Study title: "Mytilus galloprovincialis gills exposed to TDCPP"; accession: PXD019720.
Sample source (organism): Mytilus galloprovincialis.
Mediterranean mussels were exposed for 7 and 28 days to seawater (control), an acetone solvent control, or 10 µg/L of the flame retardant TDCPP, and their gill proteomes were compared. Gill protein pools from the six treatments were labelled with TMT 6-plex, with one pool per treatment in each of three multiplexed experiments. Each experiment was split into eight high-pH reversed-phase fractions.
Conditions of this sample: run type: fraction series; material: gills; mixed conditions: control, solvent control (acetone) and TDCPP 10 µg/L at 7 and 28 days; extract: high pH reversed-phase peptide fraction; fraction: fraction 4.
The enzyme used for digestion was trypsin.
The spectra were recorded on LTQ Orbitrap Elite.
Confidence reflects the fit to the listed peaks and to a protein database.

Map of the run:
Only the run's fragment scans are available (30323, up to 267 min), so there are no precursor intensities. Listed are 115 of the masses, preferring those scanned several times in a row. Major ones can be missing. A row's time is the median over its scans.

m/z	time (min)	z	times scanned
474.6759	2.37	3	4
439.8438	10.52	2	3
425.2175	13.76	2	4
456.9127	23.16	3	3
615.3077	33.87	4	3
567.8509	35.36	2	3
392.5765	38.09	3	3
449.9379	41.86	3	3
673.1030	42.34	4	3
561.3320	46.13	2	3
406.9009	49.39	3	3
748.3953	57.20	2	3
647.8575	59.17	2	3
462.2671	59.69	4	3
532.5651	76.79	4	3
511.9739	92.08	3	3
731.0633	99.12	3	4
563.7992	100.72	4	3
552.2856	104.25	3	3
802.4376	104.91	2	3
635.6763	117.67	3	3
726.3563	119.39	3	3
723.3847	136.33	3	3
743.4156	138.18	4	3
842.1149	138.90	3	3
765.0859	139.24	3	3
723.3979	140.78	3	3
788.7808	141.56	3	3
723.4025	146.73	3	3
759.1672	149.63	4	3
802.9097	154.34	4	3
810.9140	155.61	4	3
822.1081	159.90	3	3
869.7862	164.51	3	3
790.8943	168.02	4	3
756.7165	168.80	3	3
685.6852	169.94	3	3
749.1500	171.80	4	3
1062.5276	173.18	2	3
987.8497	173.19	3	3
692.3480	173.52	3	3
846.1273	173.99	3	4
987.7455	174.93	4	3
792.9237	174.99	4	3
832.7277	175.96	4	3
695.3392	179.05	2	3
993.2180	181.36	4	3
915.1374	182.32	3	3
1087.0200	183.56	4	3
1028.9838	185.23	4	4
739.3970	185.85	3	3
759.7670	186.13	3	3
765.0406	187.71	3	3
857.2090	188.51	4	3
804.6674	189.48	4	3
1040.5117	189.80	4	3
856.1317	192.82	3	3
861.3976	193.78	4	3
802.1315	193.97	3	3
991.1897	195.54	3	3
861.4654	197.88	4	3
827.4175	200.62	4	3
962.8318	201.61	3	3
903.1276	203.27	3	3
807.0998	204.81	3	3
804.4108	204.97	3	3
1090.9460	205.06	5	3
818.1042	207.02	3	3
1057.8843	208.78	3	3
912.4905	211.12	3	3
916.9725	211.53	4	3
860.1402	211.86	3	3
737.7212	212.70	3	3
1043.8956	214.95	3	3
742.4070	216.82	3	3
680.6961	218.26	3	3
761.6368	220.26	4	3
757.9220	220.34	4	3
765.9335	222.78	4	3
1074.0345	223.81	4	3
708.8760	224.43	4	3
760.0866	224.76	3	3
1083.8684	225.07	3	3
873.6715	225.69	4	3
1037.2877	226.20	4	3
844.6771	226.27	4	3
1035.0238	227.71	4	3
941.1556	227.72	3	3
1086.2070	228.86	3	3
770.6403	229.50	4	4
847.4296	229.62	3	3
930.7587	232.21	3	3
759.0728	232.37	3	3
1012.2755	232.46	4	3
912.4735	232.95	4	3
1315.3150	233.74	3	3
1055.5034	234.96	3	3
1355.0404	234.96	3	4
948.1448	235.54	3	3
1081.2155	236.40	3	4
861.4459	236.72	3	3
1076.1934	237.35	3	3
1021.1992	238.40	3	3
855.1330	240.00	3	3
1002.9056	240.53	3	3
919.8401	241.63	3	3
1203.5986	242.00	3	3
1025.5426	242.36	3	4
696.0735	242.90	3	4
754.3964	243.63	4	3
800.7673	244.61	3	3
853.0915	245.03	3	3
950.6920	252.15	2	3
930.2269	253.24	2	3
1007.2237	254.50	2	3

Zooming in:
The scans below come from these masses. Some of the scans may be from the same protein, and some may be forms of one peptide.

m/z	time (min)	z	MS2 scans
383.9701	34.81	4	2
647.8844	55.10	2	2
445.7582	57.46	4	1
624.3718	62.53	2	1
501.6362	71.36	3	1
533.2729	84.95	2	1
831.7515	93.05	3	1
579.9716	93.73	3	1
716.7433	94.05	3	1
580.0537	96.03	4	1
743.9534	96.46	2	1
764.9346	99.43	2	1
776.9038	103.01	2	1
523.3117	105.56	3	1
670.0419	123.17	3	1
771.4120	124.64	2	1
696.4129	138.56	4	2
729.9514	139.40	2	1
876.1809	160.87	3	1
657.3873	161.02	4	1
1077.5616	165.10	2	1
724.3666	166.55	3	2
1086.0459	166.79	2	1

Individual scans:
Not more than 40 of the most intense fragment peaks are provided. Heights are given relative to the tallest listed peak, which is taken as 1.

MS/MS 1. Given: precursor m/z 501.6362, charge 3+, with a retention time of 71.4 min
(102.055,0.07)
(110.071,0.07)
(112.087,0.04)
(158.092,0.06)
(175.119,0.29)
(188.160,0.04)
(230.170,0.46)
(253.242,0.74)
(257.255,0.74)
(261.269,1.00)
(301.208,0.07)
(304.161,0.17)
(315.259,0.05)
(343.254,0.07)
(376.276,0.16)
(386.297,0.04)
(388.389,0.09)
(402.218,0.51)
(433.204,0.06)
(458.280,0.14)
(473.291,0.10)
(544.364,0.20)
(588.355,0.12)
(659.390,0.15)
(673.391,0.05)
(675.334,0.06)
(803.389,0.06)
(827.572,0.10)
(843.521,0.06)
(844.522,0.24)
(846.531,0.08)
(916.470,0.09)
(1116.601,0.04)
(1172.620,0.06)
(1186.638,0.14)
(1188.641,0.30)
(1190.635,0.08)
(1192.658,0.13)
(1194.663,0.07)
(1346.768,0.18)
Leading candidate: (+229.16)-K(+229.16)LQLEEER
Confidence: 0.90
Runners-up: none close
Identified fragments: 175.119 -> y1 | 304.161 -> y2 | 433.204 -> y3 | 675.334 -> y5 | 803.389 -> y6 | 916.470 -> y7 | 158.092 -> y1-NH3 | 102.055 -> E immonium | 112.087 -> R-NH3 immonium | 230.170 -> intact tag

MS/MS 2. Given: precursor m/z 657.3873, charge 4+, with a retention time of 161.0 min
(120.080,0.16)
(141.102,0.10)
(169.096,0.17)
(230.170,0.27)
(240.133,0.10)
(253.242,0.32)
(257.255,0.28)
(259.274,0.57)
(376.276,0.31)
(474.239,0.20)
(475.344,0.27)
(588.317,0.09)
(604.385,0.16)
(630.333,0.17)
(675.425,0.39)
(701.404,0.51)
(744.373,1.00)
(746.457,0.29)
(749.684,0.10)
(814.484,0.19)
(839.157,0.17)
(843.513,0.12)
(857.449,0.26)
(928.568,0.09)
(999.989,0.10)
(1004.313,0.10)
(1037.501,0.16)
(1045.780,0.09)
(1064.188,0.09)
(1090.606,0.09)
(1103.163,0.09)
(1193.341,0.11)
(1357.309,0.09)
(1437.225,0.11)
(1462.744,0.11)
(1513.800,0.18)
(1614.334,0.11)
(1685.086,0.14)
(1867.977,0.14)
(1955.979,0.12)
Leading candidate: (+229.16)-EDVGNLILK(+229.16)DDLPAAEVK(+229.16)
Confidence: 0.99
Runners-up: none close
Identified fragments: 376.276 -> y1 | 475.344 -> y2 | 604.385 -> y3 | 675.425 -> y4 | 746.457 -> y5 | 843.513 -> y6 | 474.239 -> b2 | 630.333 -> b4 | 744.373 -> b5 | 857.449 -> b6 | 240.133 -> int(PAA) | 588.317 -> int(K(+229.16)DD) | 701.404 -> int(LK(+229.16)DD) | 230.170 -> intact tag

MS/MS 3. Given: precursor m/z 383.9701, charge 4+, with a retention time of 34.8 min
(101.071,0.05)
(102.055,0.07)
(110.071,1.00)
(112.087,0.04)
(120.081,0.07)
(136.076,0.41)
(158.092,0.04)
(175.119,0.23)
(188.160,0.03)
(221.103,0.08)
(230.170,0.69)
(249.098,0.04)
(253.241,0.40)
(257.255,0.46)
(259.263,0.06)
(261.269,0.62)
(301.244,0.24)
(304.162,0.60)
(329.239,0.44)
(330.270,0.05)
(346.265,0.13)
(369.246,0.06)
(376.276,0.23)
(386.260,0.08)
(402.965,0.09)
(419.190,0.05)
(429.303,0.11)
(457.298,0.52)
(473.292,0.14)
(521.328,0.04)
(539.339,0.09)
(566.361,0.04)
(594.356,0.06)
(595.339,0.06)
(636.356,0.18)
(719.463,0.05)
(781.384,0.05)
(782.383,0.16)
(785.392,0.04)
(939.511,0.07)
Leading candidate: (+229.16)-VQHYK(+229.16)DER
Confidence: 0.99
Runners-up: none close
Identified fragments: 175.119 -> y1 | 304.162 -> y2 | 419.190 -> y3 | 939.511 -> y5 | 329.239 -> b1 | 457.298 -> b2 | 594.356 -> b3 | 158.092 -> y1-NH3 | 301.244 -> a1 | 429.303 -> a2 | 566.361 -> a3 | 473.292 -> int(K(+229.16)D) | 521.328 -> int(YK(+229.16)) | 636.356 -> int(YK(+229.16)D) | 101.071 -> Q immonium | 102.055 -> E immonium | 110.071 -> H immonium | 112.087 -> R-NH3 immonium | 136.076 -> Y immonium | 230.170 -> intact tag

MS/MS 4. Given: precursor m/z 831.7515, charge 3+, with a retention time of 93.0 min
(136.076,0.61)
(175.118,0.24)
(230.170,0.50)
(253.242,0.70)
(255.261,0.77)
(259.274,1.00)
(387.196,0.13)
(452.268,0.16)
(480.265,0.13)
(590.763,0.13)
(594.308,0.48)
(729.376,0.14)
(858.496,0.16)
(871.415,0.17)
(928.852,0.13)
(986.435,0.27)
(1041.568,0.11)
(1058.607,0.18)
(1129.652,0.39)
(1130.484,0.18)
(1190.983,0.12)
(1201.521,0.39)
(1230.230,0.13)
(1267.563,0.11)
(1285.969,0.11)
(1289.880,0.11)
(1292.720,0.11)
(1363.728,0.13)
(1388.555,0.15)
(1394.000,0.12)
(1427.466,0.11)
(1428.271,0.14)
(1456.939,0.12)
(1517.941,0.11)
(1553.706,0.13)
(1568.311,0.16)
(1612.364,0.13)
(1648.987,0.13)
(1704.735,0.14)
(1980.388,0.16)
Leading candidate: (+229.16)-SYNYNDGSAYATVNK(+229.16)PDR
Confidence: 0.99
Runners-up: none close
Identified fragments: 175.118 -> y1 | 387.196 -> y3 | 858.496 -> y5 | 1058.607 -> y7 | 1129.652 -> y8 | 1292.720 -> y9 | 1363.728 -> y10 | 480.265 -> b2 | 594.308 -> b3 | 871.415 -> b5 | 986.435 -> b6 | 1130.484 -> b8 | 1201.521 -> b9 | 452.268 -> a2 | 136.076 -> Y immonium | 230.170 -> intact tag

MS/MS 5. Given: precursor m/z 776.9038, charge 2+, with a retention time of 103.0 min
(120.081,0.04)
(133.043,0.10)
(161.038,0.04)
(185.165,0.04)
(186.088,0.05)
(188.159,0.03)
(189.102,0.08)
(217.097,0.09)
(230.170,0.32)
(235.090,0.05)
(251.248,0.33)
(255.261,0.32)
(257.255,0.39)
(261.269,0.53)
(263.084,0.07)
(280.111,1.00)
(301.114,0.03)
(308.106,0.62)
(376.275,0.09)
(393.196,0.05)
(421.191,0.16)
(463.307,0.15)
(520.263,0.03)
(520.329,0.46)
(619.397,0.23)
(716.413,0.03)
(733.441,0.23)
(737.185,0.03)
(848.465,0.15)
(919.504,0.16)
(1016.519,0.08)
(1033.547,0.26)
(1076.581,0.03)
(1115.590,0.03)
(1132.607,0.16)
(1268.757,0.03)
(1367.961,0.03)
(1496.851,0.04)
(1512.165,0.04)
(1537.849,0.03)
Leading candidate: C(+57.02)FIVNADNVGSK(+229.16)
Confidence: 0.99
Runners-up: none close
Identified fragments: 376.275 -> y1 | 463.307 -> y2 | 520.329 -> y3 | 619.397 -> y4 | 733.441 -> y5 | 848.465 -> y6 | 919.504 -> y7 | 1033.547 -> y8 | 1132.607 -> y9 | 308.106 -> b2 | 421.191 -> b3 | 520.263 -> b4 | 716.413 -> y5-NH3 | 1016.519 -> y8-NH3 | 1115.590 -> y9-NH3 | 133.043 -> a1 | 280.111 -> a2 | 393.196 -> a3 | 186.088 -> int(NA) | 301.114 -> int(NAD) | 120.081 -> F immonium | 230.170 -> intact tag

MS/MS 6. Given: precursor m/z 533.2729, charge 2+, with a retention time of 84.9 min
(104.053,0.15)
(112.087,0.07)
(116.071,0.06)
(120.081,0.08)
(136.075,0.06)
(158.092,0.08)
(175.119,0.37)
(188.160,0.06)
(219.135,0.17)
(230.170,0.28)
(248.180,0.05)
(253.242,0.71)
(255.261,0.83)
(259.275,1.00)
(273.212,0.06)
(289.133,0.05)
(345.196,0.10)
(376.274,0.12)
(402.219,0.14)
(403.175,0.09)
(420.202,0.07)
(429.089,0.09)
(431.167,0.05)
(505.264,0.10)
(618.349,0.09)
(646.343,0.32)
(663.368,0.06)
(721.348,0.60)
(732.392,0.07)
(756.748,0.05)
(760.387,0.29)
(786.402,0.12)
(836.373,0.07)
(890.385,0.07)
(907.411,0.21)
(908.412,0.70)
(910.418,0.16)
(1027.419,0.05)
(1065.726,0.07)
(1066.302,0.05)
Leading candidate: (+229.16)-DGMLNMR
Confidence: 0.98
Runners-up: none close
Identified fragments: 175.119 -> y1 | 420.202 -> y3 | 721.348 -> y6 | 345.196 -> b1 | 402.219 -> b2 | 646.343 -> b4 | 760.387 -> b5 | 158.092 -> y1-NH3 | 289.133 -> y2-NH3 | 403.175 -> y3-NH3 | 505.264 -> a3 | 618.349 -> a4 | 732.392 -> a5 | 104.053 -> M immonium | 112.087 -> R-NH3 immonium | 230.170 -> intact tag

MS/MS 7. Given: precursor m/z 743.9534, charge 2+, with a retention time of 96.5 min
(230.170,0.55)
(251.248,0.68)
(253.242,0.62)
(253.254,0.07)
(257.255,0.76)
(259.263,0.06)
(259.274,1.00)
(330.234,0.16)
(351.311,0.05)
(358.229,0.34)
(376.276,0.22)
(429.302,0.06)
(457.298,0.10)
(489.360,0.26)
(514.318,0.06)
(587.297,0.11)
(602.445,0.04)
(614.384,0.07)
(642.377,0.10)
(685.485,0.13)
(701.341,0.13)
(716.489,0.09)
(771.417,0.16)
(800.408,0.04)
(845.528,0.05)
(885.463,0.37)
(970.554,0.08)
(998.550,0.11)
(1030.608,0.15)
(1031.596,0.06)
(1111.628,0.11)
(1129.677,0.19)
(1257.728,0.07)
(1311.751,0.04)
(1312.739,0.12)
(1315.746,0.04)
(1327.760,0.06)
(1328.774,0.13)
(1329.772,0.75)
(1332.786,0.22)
Leading candidate: (+229.16)-QVGQENILK(+229.16)
Confidence: 0.99
Runners-up: none close
Identified fragments: 376.276 -> y1 | 489.360 -> y2 | 602.445 -> y3 | 716.489 -> y4 | 845.528 -> y5 | 1030.608 -> y7 | 1129.677 -> y8 | 358.229 -> b1 | 457.298 -> b2 | 514.318 -> b3 | 642.377 -> b4 | 771.417 -> b5 | 885.463 -> b6 | 998.550 -> b7 | 1111.628 -> b8 | 330.234 -> a1 | 429.302 -> a2 | 614.384 -> a4 | 970.554 -> a7 | 230.170 -> intact tag

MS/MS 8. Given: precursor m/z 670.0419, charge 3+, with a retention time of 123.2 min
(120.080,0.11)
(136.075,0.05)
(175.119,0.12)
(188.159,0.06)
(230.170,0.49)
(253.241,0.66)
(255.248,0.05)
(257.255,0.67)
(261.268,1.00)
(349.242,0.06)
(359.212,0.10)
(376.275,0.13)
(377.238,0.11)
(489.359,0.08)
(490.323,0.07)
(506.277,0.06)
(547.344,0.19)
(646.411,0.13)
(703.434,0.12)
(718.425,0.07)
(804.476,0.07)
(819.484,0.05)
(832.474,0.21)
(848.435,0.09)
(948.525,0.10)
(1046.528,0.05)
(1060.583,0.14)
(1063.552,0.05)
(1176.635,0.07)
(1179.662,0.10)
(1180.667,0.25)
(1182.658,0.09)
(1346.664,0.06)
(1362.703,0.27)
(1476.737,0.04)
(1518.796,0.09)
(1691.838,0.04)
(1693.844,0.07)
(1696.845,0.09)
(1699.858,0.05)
Leading candidate: (+229.16)-FLGVGEIDEGTK(+229.16)ER
Confidence: 0.99
Runners-up: none close
Identified fragments: 175.119 -> y1 | 819.484 -> y5 | 948.525 -> y6 | 1063.552 -> y7 | 1176.635 -> y8 | 1362.703 -> y10 | 1518.796 -> y12 | 377.238 -> b1 | 490.323 -> b2 | 547.344 -> b3 | 646.411 -> b4 | 703.434 -> b5 | 832.474 -> b6 | 1060.583 -> b8 | 1046.528 -> y7-NH3 | 349.242 -> a1 | 804.476 -> a6 | 120.080 -> F immonium | 230.170 -> intact tag

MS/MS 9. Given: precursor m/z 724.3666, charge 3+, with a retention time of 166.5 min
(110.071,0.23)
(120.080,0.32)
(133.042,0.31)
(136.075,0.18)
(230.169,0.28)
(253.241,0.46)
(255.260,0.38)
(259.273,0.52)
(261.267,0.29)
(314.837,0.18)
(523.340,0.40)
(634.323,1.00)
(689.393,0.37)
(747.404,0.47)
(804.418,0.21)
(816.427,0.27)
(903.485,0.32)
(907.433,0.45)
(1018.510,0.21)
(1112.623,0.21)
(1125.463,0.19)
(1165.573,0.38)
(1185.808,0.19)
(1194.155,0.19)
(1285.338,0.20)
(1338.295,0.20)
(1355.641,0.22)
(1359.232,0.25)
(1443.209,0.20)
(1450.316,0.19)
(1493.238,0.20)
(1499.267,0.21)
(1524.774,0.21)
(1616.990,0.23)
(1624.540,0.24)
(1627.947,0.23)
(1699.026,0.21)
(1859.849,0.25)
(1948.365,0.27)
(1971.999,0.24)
Leading candidate: (+229.16)-DTSTIC(+57.02)VFDVDGTLTAAR
Confidence: 0.90
Runners-up: none close
Identified fragments: 689.393 -> y7 | 804.418 -> y8 | 903.485 -> y9 | 1018.510 -> y10 | 1165.573 -> y11 | 634.323 -> b4 | 747.404 -> b5 | 907.433 -> b6 | 120.080 -> F immonium | 133.042 -> C(cam) immonium | 230.169 -> intact tag

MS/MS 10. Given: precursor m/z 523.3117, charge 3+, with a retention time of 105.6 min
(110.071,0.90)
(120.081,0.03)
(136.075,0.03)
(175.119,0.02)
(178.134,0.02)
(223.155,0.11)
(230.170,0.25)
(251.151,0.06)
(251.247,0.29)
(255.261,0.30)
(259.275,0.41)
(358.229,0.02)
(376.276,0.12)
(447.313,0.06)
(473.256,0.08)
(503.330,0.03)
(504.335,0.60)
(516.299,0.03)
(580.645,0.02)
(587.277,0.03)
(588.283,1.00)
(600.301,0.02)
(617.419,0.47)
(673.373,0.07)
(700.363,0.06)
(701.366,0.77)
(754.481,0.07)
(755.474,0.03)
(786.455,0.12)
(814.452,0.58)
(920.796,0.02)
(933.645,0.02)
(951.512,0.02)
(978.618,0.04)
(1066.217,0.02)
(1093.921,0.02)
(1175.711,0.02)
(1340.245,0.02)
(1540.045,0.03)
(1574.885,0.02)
Leading candidate: (+229.16)-QDDLIHLGAK(+229.16)
Confidence: 0.99
Runners-up: none close
Identified fragments: 376.276 -> y1 | 447.313 -> y2 | 504.335 -> y3 | 617.419 -> y4 | 754.481 -> y5 | 358.229 -> b1 | 473.256 -> b2 | 588.283 -> b3 | 701.366 -> b4 | 814.452 -> b5 | 951.512 -> b6 | 673.373 -> a4 | 786.455 -> a5 | 223.155 -> int(IH-CO) | 251.151 -> int(IH) | 110.071 -> H immonium | 230.170 -> intact tag

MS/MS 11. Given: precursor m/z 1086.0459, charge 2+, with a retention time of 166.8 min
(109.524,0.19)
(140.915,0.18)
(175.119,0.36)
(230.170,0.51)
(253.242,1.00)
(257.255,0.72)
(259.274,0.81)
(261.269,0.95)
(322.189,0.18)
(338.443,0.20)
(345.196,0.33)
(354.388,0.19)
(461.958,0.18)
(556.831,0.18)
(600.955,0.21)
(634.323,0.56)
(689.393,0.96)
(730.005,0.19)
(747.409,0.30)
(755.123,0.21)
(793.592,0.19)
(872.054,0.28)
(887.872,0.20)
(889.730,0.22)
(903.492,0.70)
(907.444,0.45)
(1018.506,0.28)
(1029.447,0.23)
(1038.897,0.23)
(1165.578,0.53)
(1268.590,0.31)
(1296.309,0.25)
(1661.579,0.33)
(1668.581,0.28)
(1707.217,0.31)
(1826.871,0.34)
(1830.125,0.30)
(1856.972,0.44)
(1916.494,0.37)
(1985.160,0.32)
The same neutral mass as scan 9, at another charge and at about the same time. The peaks in common include scan 9's b4, b5, b6, y7, y9, y10 and y11.
Leading candidate: (+229.16)-DTSTIC(+57.02)VFDVDGTLTAAR
Confidence: 0.99
Runners-up: none close
Identified fragments: 175.119 -> y1 | 689.393 -> y7 | 903.492 -> y9 | 1018.506 -> y10 | 1165.578 -> y11 | 1826.871 -> y17 | 345.196 -> b1 | 634.323 -> b4 | 747.409 -> b5 | 907.444 -> b6 | 1268.590 -> b9 | 230.170 -> intact tag

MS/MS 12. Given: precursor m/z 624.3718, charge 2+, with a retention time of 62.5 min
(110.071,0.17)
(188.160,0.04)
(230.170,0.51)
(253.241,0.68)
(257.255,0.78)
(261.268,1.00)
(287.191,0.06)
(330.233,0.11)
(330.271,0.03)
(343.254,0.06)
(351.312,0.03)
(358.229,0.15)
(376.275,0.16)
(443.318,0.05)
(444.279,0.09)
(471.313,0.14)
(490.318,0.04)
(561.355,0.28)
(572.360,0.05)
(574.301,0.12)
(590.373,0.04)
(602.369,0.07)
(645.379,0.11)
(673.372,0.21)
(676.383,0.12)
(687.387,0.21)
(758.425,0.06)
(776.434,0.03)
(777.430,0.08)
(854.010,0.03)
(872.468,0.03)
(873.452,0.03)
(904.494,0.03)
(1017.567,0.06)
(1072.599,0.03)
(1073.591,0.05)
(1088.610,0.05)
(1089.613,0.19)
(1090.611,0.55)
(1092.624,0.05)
Leading candidate: (+229.16)-QLTDANK(+229.16)
Confidence: 0.35
Runners-up: (+229.16)-QLDTANK(+229.16) 0.25
Two adjacent residues could be the other way round.
Identified fragments, assuming the first: 376.275 -> y1 | 490.318 -> y2 | 561.355 -> y3 | 676.383 -> y4 | 777.430 -> y5 | 358.229 -> b1 | 471.313 -> b2 | 572.360 -> b3 | 687.387 -> b4 | 758.425 -> b5 | 872.468 -> b6 | 330.233 -> a1 | 443.318 -> a2 | 230.170 -> intact tag

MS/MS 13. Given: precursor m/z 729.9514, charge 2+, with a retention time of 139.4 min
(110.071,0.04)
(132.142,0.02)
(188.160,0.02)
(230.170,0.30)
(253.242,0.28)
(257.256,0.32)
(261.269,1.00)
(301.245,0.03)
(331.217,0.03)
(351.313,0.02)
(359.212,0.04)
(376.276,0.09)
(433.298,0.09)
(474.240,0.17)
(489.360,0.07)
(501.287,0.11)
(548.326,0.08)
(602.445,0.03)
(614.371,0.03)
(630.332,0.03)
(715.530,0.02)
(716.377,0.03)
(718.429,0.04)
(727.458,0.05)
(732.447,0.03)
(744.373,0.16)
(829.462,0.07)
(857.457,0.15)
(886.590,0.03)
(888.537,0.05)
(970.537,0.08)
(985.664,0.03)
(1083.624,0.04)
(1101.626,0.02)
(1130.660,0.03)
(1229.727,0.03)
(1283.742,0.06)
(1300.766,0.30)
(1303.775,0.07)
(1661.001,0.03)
Relative to scan 2, this peptide measures about 1167.63 Da lighter. Shared peaks include scan 2's b2, b4, b5, b6 and y1.
Leading candidate: (+229.16)-EDVGNLILK(+229.16)
Confidence: 0.99
Runners-up: none close
Identified fragments: 376.276 -> y1 | 489.360 -> y2 | 602.445 -> y3 | 715.530 -> y4 | 886.590 -> y6 | 985.664 -> y7 | 359.212 -> b1 | 474.240 -> b2 | 630.332 -> b4 | 744.373 -> b5 | 857.457 -> b6 | 970.537 -> b7 | 1083.624 -> b8 | 331.217 -> a1 | 716.377 -> a5 | 829.462 -> a6 | 230.170 -> intact tag

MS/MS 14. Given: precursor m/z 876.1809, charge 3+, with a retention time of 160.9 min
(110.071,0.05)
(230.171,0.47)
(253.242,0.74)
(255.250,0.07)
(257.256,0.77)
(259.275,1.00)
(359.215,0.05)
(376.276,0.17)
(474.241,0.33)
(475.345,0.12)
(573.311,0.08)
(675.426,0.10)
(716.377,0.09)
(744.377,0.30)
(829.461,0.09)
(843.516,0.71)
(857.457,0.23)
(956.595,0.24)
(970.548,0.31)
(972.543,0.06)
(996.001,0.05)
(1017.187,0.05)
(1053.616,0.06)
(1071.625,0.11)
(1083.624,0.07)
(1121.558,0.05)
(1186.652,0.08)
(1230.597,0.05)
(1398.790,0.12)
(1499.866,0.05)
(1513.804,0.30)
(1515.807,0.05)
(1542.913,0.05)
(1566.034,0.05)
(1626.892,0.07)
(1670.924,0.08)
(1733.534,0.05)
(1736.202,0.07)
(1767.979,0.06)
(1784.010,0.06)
Same neutral mass as scan 2, at another charge and at about the same time. Shared peaks include that scan's b2, b5, b6, y1, y2, y4 and y6.
Leading candidate: (+229.16)-EDVGNLILK(+229.16)DDLPAAEVK(+229.16)
Confidence: 0.99
Runners-up: none close
Identified fragments: 376.276 -> y1 | 475.345 -> y2 | 675.426 -> y4 | 843.516 -> y6 | 956.595 -> y7 | 1071.625 -> y8 | 1186.652 -> y9 | 359.215 -> b1 | 474.241 -> b2 | 573.311 -> b3 | 744.377 -> b5 | 857.457 -> b6 | 970.548 -> b7 | 1083.624 -> b8 | 1670.924 -> b11 | 1784.010 -> b12 | 1053.616 -> y8-H2O | 716.377 -> a5 | 829.461 -> a6 | 230.171 -> intact tag

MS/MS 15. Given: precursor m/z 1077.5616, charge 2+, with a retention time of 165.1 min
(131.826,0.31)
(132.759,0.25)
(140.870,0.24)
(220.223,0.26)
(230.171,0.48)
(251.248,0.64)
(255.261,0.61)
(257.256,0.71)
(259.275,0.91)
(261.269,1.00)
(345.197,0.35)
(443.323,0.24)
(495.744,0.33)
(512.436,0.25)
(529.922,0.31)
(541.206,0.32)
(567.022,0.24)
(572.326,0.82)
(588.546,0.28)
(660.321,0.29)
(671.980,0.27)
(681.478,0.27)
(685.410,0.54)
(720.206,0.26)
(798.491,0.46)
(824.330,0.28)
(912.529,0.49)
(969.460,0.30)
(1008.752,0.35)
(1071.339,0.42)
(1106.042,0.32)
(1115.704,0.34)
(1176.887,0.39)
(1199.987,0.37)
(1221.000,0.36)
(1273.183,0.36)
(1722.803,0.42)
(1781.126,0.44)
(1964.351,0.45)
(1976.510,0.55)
Leading candidate: (+229.16)-DVQILNSC(+57.02)FDDIEK(+229.16)
Confidence: 0.90
Runners-up: none close
Identified fragments: 345.197 -> b1 | 572.326 -> b3 | 685.410 -> b4 | 798.491 -> b5 | 912.529 -> b6 | 230.171 -> intact tag

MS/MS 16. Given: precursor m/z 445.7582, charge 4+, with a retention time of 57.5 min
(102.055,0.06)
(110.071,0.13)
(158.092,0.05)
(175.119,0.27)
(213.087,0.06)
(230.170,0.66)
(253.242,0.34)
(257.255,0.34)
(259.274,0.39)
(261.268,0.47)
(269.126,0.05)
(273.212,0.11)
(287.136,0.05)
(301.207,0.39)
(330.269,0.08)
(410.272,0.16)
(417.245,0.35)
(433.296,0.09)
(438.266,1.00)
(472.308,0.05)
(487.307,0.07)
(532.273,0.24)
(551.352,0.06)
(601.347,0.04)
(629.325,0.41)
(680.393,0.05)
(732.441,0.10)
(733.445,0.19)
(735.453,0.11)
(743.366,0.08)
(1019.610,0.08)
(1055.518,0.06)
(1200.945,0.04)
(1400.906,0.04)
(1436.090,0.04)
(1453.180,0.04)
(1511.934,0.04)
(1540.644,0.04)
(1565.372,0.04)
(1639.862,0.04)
Leading candidate: (+229.16)-AHLEK(+229.16)NPDLER
Confidence: 0.99
Runners-up: none close
Identified fragments: 175.119 -> y1 | 417.245 -> y3 | 532.273 -> y4 | 629.325 -> y5 | 743.366 -> y6 | 301.207 -> b1 | 438.266 -> b2 | 551.352 -> b3 | 680.393 -> b4 | 158.092 -> y1-NH3 | 287.136 -> y2-NH3 | 273.212 -> a1 | 410.272 -> a2 | 213.087 -> int(PD) | 472.308 -> int(K(+229.16)N) | 487.307 -> int(EK(+229.16)) | 601.347 -> int(EK(+229.16)N) | 102.055 -> E immonium | 110.071 -> H immonium | 230.170 -> intact tag

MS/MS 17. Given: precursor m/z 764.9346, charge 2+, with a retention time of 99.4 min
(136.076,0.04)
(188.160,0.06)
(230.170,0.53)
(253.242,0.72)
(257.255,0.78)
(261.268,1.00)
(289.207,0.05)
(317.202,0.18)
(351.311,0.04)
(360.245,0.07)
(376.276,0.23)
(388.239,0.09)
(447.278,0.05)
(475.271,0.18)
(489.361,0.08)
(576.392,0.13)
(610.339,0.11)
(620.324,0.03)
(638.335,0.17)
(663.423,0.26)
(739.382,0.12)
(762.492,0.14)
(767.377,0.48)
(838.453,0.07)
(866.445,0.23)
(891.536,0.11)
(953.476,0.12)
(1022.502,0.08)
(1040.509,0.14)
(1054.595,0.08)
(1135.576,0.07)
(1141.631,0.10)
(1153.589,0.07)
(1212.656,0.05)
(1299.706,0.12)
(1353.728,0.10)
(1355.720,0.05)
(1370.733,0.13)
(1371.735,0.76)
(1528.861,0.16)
Leading candidate: (+229.16)-SASYEVSSLK(+229.16)
Confidence: 0.99
Runners-up: none close
Identified fragments: 376.276 -> y1 | 489.361 -> y2 | 576.392 -> y3 | 663.423 -> y4 | 762.492 -> y5 | 891.536 -> y6 | 1054.595 -> y7 | 1141.631 -> y8 | 1212.656 -> y9 | 317.202 -> b1 | 388.239 -> b2 | 475.271 -> b3 | 638.335 -> b4 | 767.377 -> b5 | 866.445 -> b6 | 953.476 -> b7 | 1040.509 -> b8 | 1153.589 -> b9 | 620.324 -> b4-H2O | 1022.502 -> b8-H2O | 1135.576 -> b9-H2O | 289.207 -> a1 | 360.245 -> a2 | 447.278 -> a3 | 610.339 -> a4 | 739.382 -> a5 | 838.453 -> a6 | 1528.861 -> prec | 136.076 -> Y immonium | 230.170 -> intact tag

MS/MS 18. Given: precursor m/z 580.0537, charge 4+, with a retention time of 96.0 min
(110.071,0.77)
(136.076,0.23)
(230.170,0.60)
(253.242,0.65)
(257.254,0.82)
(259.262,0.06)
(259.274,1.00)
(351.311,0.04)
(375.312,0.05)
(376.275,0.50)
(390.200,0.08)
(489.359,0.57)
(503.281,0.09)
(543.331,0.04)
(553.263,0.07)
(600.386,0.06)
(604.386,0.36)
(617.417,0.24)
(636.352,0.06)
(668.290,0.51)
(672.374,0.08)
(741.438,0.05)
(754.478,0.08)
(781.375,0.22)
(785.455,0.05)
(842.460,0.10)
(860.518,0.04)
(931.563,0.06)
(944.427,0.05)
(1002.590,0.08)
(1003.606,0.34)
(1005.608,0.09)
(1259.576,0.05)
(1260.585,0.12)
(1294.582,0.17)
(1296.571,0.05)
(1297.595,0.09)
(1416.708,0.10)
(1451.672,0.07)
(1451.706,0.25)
Leading candidate: (+229.16)-C(+57.02)YDLYK(+229.16)DC(+57.02)HDIK(+229.16)
Confidence: 0.99
Runners-up: none close
Identified fragments: 376.275 -> y1 | 489.359 -> y2 | 604.386 -> y3 | 741.438 -> y4 | 390.200 -> b1 | 553.263 -> b2 | 668.290 -> b3 | 781.375 -> b4 | 1416.708 -> b7 | 636.352 -> int(YK(+229.16)D) | 110.071 -> H immonium | 136.076 -> Y immonium | 230.170 -> intact tag

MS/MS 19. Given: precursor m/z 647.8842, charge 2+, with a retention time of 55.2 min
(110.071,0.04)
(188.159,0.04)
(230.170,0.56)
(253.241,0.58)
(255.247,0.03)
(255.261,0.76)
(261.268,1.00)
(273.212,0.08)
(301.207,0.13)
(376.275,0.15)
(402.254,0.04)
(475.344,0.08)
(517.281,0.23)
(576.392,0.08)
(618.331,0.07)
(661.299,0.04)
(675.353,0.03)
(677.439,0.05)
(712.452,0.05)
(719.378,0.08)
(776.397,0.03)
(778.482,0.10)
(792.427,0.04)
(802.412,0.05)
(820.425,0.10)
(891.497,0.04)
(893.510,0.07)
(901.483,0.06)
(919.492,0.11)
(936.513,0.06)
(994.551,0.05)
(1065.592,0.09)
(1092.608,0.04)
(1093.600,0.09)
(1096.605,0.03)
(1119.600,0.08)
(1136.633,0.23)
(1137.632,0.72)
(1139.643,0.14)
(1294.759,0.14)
Leading candidate: (+229.16)-ATDTTTVK(+229.16)
Confidence: 0.99
Runners-up: none close
Identified fragments: 376.275 -> y1 | 475.344 -> y2 | 576.392 -> y3 | 677.439 -> y4 | 778.482 -> y5 | 893.510 -> y6 | 301.207 -> b1 | 402.254 -> b2 | 517.281 -> b3 | 618.331 -> b4 | 719.378 -> b5 | 820.425 -> b6 | 919.492 -> b7 | 802.412 -> b6-H2O | 901.483 -> b7-H2O | 273.212 -> a1 | 792.427 -> a6 | 891.497 -> a7 | 1294.759 -> prec | 230.170 -> intact tag

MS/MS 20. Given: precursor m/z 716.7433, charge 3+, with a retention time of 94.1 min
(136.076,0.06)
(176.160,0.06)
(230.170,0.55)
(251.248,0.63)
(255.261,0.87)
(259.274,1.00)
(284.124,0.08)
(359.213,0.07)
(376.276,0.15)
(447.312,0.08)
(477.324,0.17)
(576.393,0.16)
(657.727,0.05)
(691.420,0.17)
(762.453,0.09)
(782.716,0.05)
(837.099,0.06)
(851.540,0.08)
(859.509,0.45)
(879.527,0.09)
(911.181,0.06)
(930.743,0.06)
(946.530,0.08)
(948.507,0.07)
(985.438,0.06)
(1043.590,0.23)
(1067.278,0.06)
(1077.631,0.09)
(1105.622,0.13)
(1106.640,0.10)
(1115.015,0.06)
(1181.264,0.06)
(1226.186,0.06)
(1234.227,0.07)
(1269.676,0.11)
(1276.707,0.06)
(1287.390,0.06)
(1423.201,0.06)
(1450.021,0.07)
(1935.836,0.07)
Leading candidate: (+229.16)-EK(+229.16)YPEPSPADVTK(+229.16)
Confidence: 0.99
Runners-up: none close
Identified fragments: 376.276 -> y1 | 477.324 -> y2 | 576.393 -> y3 | 691.420 -> y4 | 762.453 -> y5 | 859.509 -> y6 | 946.530 -> y7 | 1043.590 -> y8 | 1269.676 -> y10 | 359.213 -> b1 | 879.527 -> b3 | 1105.622 -> b5 | 851.540 -> a3 | 1077.631 -> a5 | 284.124 -> int(PAD) | 136.076 -> Y immonium | 230.170 -> intact tag

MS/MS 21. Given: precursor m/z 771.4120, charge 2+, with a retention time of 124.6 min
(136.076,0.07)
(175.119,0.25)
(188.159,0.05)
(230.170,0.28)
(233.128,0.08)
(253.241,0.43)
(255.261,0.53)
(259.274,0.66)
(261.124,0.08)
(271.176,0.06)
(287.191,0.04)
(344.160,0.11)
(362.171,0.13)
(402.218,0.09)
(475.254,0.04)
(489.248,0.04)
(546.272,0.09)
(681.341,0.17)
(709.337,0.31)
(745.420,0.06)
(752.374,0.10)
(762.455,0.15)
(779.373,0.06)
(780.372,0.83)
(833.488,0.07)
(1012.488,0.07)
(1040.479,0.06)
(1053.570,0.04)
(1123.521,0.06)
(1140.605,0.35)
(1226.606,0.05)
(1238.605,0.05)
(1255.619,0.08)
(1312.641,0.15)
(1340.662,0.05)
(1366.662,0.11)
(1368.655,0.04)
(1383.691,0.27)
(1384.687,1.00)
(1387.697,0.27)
Leading candidate: (+229.16)-GDSGYAPYTILR
Confidence: 0.99
Runners-up: none close
Identified fragments: 175.119 -> y1 | 762.455 -> y6 | 833.488 -> y7 | 1053.570 -> y9 | 1140.605 -> y10 | 1255.619 -> y11 | 287.191 -> b1 | 402.218 -> b2 | 489.248 -> b3 | 546.272 -> b4 | 709.337 -> b5 | 780.372 -> b6 | 1040.479 -> b8 | 271.176 -> y2-NH3 | 745.420 -> y6-NH3 | 1238.605 -> y11-NH3 | 1123.521 -> b9-H2O | 681.341 -> a5 | 752.374 -> a6 | 1012.488 -> a8 | 344.160 -> int(PYT-H2O) | 362.171 -> int(PYT) | 475.254 -> int(PYTI) | 136.076 -> Y immonium | 230.170 -> intact tag

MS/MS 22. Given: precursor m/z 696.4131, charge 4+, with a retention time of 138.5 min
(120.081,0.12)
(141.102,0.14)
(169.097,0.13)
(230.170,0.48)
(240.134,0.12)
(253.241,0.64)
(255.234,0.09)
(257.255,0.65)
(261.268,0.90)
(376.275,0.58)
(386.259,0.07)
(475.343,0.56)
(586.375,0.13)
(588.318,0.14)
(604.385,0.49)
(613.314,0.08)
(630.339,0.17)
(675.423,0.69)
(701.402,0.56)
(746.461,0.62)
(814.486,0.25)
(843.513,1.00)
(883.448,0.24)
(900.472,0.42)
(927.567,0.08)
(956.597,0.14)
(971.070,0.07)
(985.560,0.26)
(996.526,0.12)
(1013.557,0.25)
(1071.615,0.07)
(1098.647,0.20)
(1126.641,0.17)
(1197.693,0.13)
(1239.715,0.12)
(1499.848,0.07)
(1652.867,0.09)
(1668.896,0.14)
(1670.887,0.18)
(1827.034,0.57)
Against scan 14, this peptide measures about 156.10 Da heavier. Shared peaks include that scan's y1, y2, y4, y6, y7 and y8. Shifted by that mass: that scan's b2 to 630.339 (b3 here), b5 to 900.472 (b6 here), b6 to 1013.557 (b7 here), b7 to 1126.641 (b8 here), b8 to 1239.715 (b9 here).
Leading candidate: (+229.16)-REDVGNLILK(+229.16)DDLPAAEVK(+229.16)
Confidence: 0.99
Runners-up: none close
Identified fragments: 376.275 -> y1 | 475.343 -> y2 | 604.385 -> y3 | 675.423 -> y4 | 746.461 -> y5 | 843.513 -> y6 | 956.597 -> y7 | 1071.615 -> y8 | 630.339 -> b3 | 900.472 -> b6 | 1013.557 -> b7 | 1126.641 -> b8 | 1239.715 -> b9 | 1827.034 -> b12 | 586.375 -> y3-H2O | 613.314 -> b3-NH3 | 883.448 -> b6-NH3 | 996.526 -> b7-NH3 | 985.560 -> a7 | 1098.647 -> a8 | 141.102 -> int(PA-CO) | 169.097 -> int(PA) | 240.134 -> int(PAA) | 588.318 -> int(K(+229.16)DD) | 701.402 -> int(LK(+229.16)DD) | 230.170 -> intact tag

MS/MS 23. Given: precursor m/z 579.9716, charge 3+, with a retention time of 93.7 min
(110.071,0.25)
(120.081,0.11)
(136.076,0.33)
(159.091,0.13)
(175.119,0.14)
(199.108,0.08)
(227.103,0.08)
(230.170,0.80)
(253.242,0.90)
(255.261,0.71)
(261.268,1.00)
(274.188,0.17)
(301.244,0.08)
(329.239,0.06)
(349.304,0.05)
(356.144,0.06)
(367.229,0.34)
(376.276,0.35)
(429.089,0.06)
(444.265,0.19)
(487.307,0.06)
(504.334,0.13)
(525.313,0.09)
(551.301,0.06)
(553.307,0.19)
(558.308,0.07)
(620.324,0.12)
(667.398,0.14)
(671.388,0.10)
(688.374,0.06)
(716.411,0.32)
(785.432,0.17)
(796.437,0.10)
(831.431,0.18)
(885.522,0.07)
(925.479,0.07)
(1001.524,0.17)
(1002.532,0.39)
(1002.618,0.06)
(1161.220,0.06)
Leading candidate: (+229.16)-HWYPEEYQK(+229.16)
Confidence: 0.99
Runners-up: none close
Identified fragments: 376.276 -> y1 | 504.334 -> y2 | 667.398 -> y3 | 796.437 -> y4 | 925.479 -> y5 | 367.229 -> b1 | 553.307 -> b2 | 487.307 -> y2-NH3 | 525.313 -> a2 | 688.374 -> a3 | 356.144 -> int(PEE) | 110.071 -> H immonium | 136.076 -> Y immonium | 159.091 -> W immonium | 230.170 -> intact tag

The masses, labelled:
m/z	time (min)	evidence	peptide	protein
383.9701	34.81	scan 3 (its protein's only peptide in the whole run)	(+229.16)-VQHYK(+229.16)DER	UNC-45/Cro1/She4 central domain-containing protein (A0A8B6ECI2) (rests on one peptide)
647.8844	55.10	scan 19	(+229.16)-ATDTTTVK(+229.16)	26S proteasome regulatory subunit N2 (A0A8B6FQD5)
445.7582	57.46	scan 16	(+229.16)-AHLEK(+229.16)NPDLER	60S acidic ribosomal protein P0 (B6ZCB2)
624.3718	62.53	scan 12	(+229.16)-QLTDANK(+229.16) (only a guess)	-
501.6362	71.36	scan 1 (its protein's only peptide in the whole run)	(+229.16)-K(+229.16)LQLEEER	Cilia- and flagella-associated protein 97 (A0A8B6G465) (rests on one peptide)
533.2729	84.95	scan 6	(+229.16)-DGMLNMR	Epidermal growth factor receptor kinase substrate 8 (A0A8B6GM34)
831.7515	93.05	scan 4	(+229.16)-SYNYNDGSAYATVNK(+229.16)PDR	Tight junction protein 1 (A0A8B6EJM4)
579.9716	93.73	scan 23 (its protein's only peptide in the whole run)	(+229.16)-HWYPEEYQK(+229.16)	Oligoribonuclease (A0A8B6H775) (rests on one peptide)
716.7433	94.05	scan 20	(+229.16)-EK(+229.16)YPEPSPADVTK(+229.16)	Peptidase S54 rhomboid domain-containing protein (A0A8B6CKT6)
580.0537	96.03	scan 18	(+229.16)-C(+57.02)YDLYK(+229.16)DC(+57.02)HDIK(+229.16)	Fibrillin 1 (A0A8B6BVV5)
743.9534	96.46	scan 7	(+229.16)-QVGQENILK(+229.16)	Phosphomannomutase (A0A8B6DHY4)
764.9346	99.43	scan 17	(+229.16)-SASYEVSSLK(+229.16)	Fibrillin 1 (A0A8B6BVV5)
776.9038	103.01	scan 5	C(+57.02)FIVNADNVGSK(+229.16)	60S acidic ribosomal protein P0 (B6ZCB2)
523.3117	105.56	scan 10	(+229.16)-QDDLIHLGAK(+229.16)	Peptidase S54 rhomboid domain-containing protein (A0A8B6CKT6)
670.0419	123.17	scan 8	(+229.16)-FLGVGEIDEGTK(+229.16)ER	Peptidase S54 rhomboid domain-containing protein (A0A8B6CKT6)
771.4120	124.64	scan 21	(+229.16)-GDSGYAPYTILR	Epidermal growth factor receptor kinase substrate 8 (A0A8B6GM34)
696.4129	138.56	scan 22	(+229.16)-REDVGNLILK(+229.16)DDLPAAEVK(+229.16)	Fibrillin 1 (A0A8B6BVV5)
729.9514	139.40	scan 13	(+229.16)-EDVGNLILK(+229.16)	Fibrillin 1 (A0A8B6BVV5)
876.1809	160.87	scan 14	(+229.16)-EDVGNLILK(+229.16)DDLPAAEVK(+229.16)	Fibrillin 1 (A0A8B6BVV5)
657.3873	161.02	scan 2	(+229.16)-EDVGNLILK(+229.16)DDLPAAEVK(+229.16)	Fibrillin 1 (A0A8B6BVV5)
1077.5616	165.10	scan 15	(+229.16)-DVQILNSC(+57.02)FDDIEK(+229.16)	Epidermal growth factor receptor kinase substrate 8 (A0A8B6GM34)
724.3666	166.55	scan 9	(+229.16)-DTSTIC(+57.02)VFDVDGTLTAAR	Phosphomannomutase (A0A8B6DHY4)
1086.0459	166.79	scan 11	(+229.16)-DTSTIC(+57.02)VFDVDGTLTAAR	Phosphomannomutase (A0A8B6DHY4)

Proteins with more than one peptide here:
- Scans 2, 13, 14, 17, 18 and 22: 5 peptides of Fibrillin 1 (MGAL_10B012174, A0A8B6BVV5). These scans cover residues 117-135, 348-357 and 533-544 of its 752 residues.
- Scans 5 and 16: 2 peptides of 60S acidic ribosomal protein P0 (p0, B6ZCB2). These scans cover residues 27-38 and 67-77 of its 315 residues.
- Scans 6, 15 and 21: 3 peptides of Epidermal growth factor receptor kinase substrate 8 (MGAL_10B049922, A0A8B6GM34). These scans cover residues 233-246, 283-289 and 573-584 of its 940 residues.
- Scans 7, 9 and 11: 2 peptides of Phosphomannomutase (MGAL_10B014054, A0A8B6DHY4). These scans cover residues 7-24 and 88-96 of its 255 residues.
- Scans 8, 10 and 20: 3 peptides of Peptidase S54 rhomboid domain-containing protein (MGAL_10B089601, A0A8B6CKT6). These scans cover residues 7-20, 96-108 and 324-333 of its 734 residues.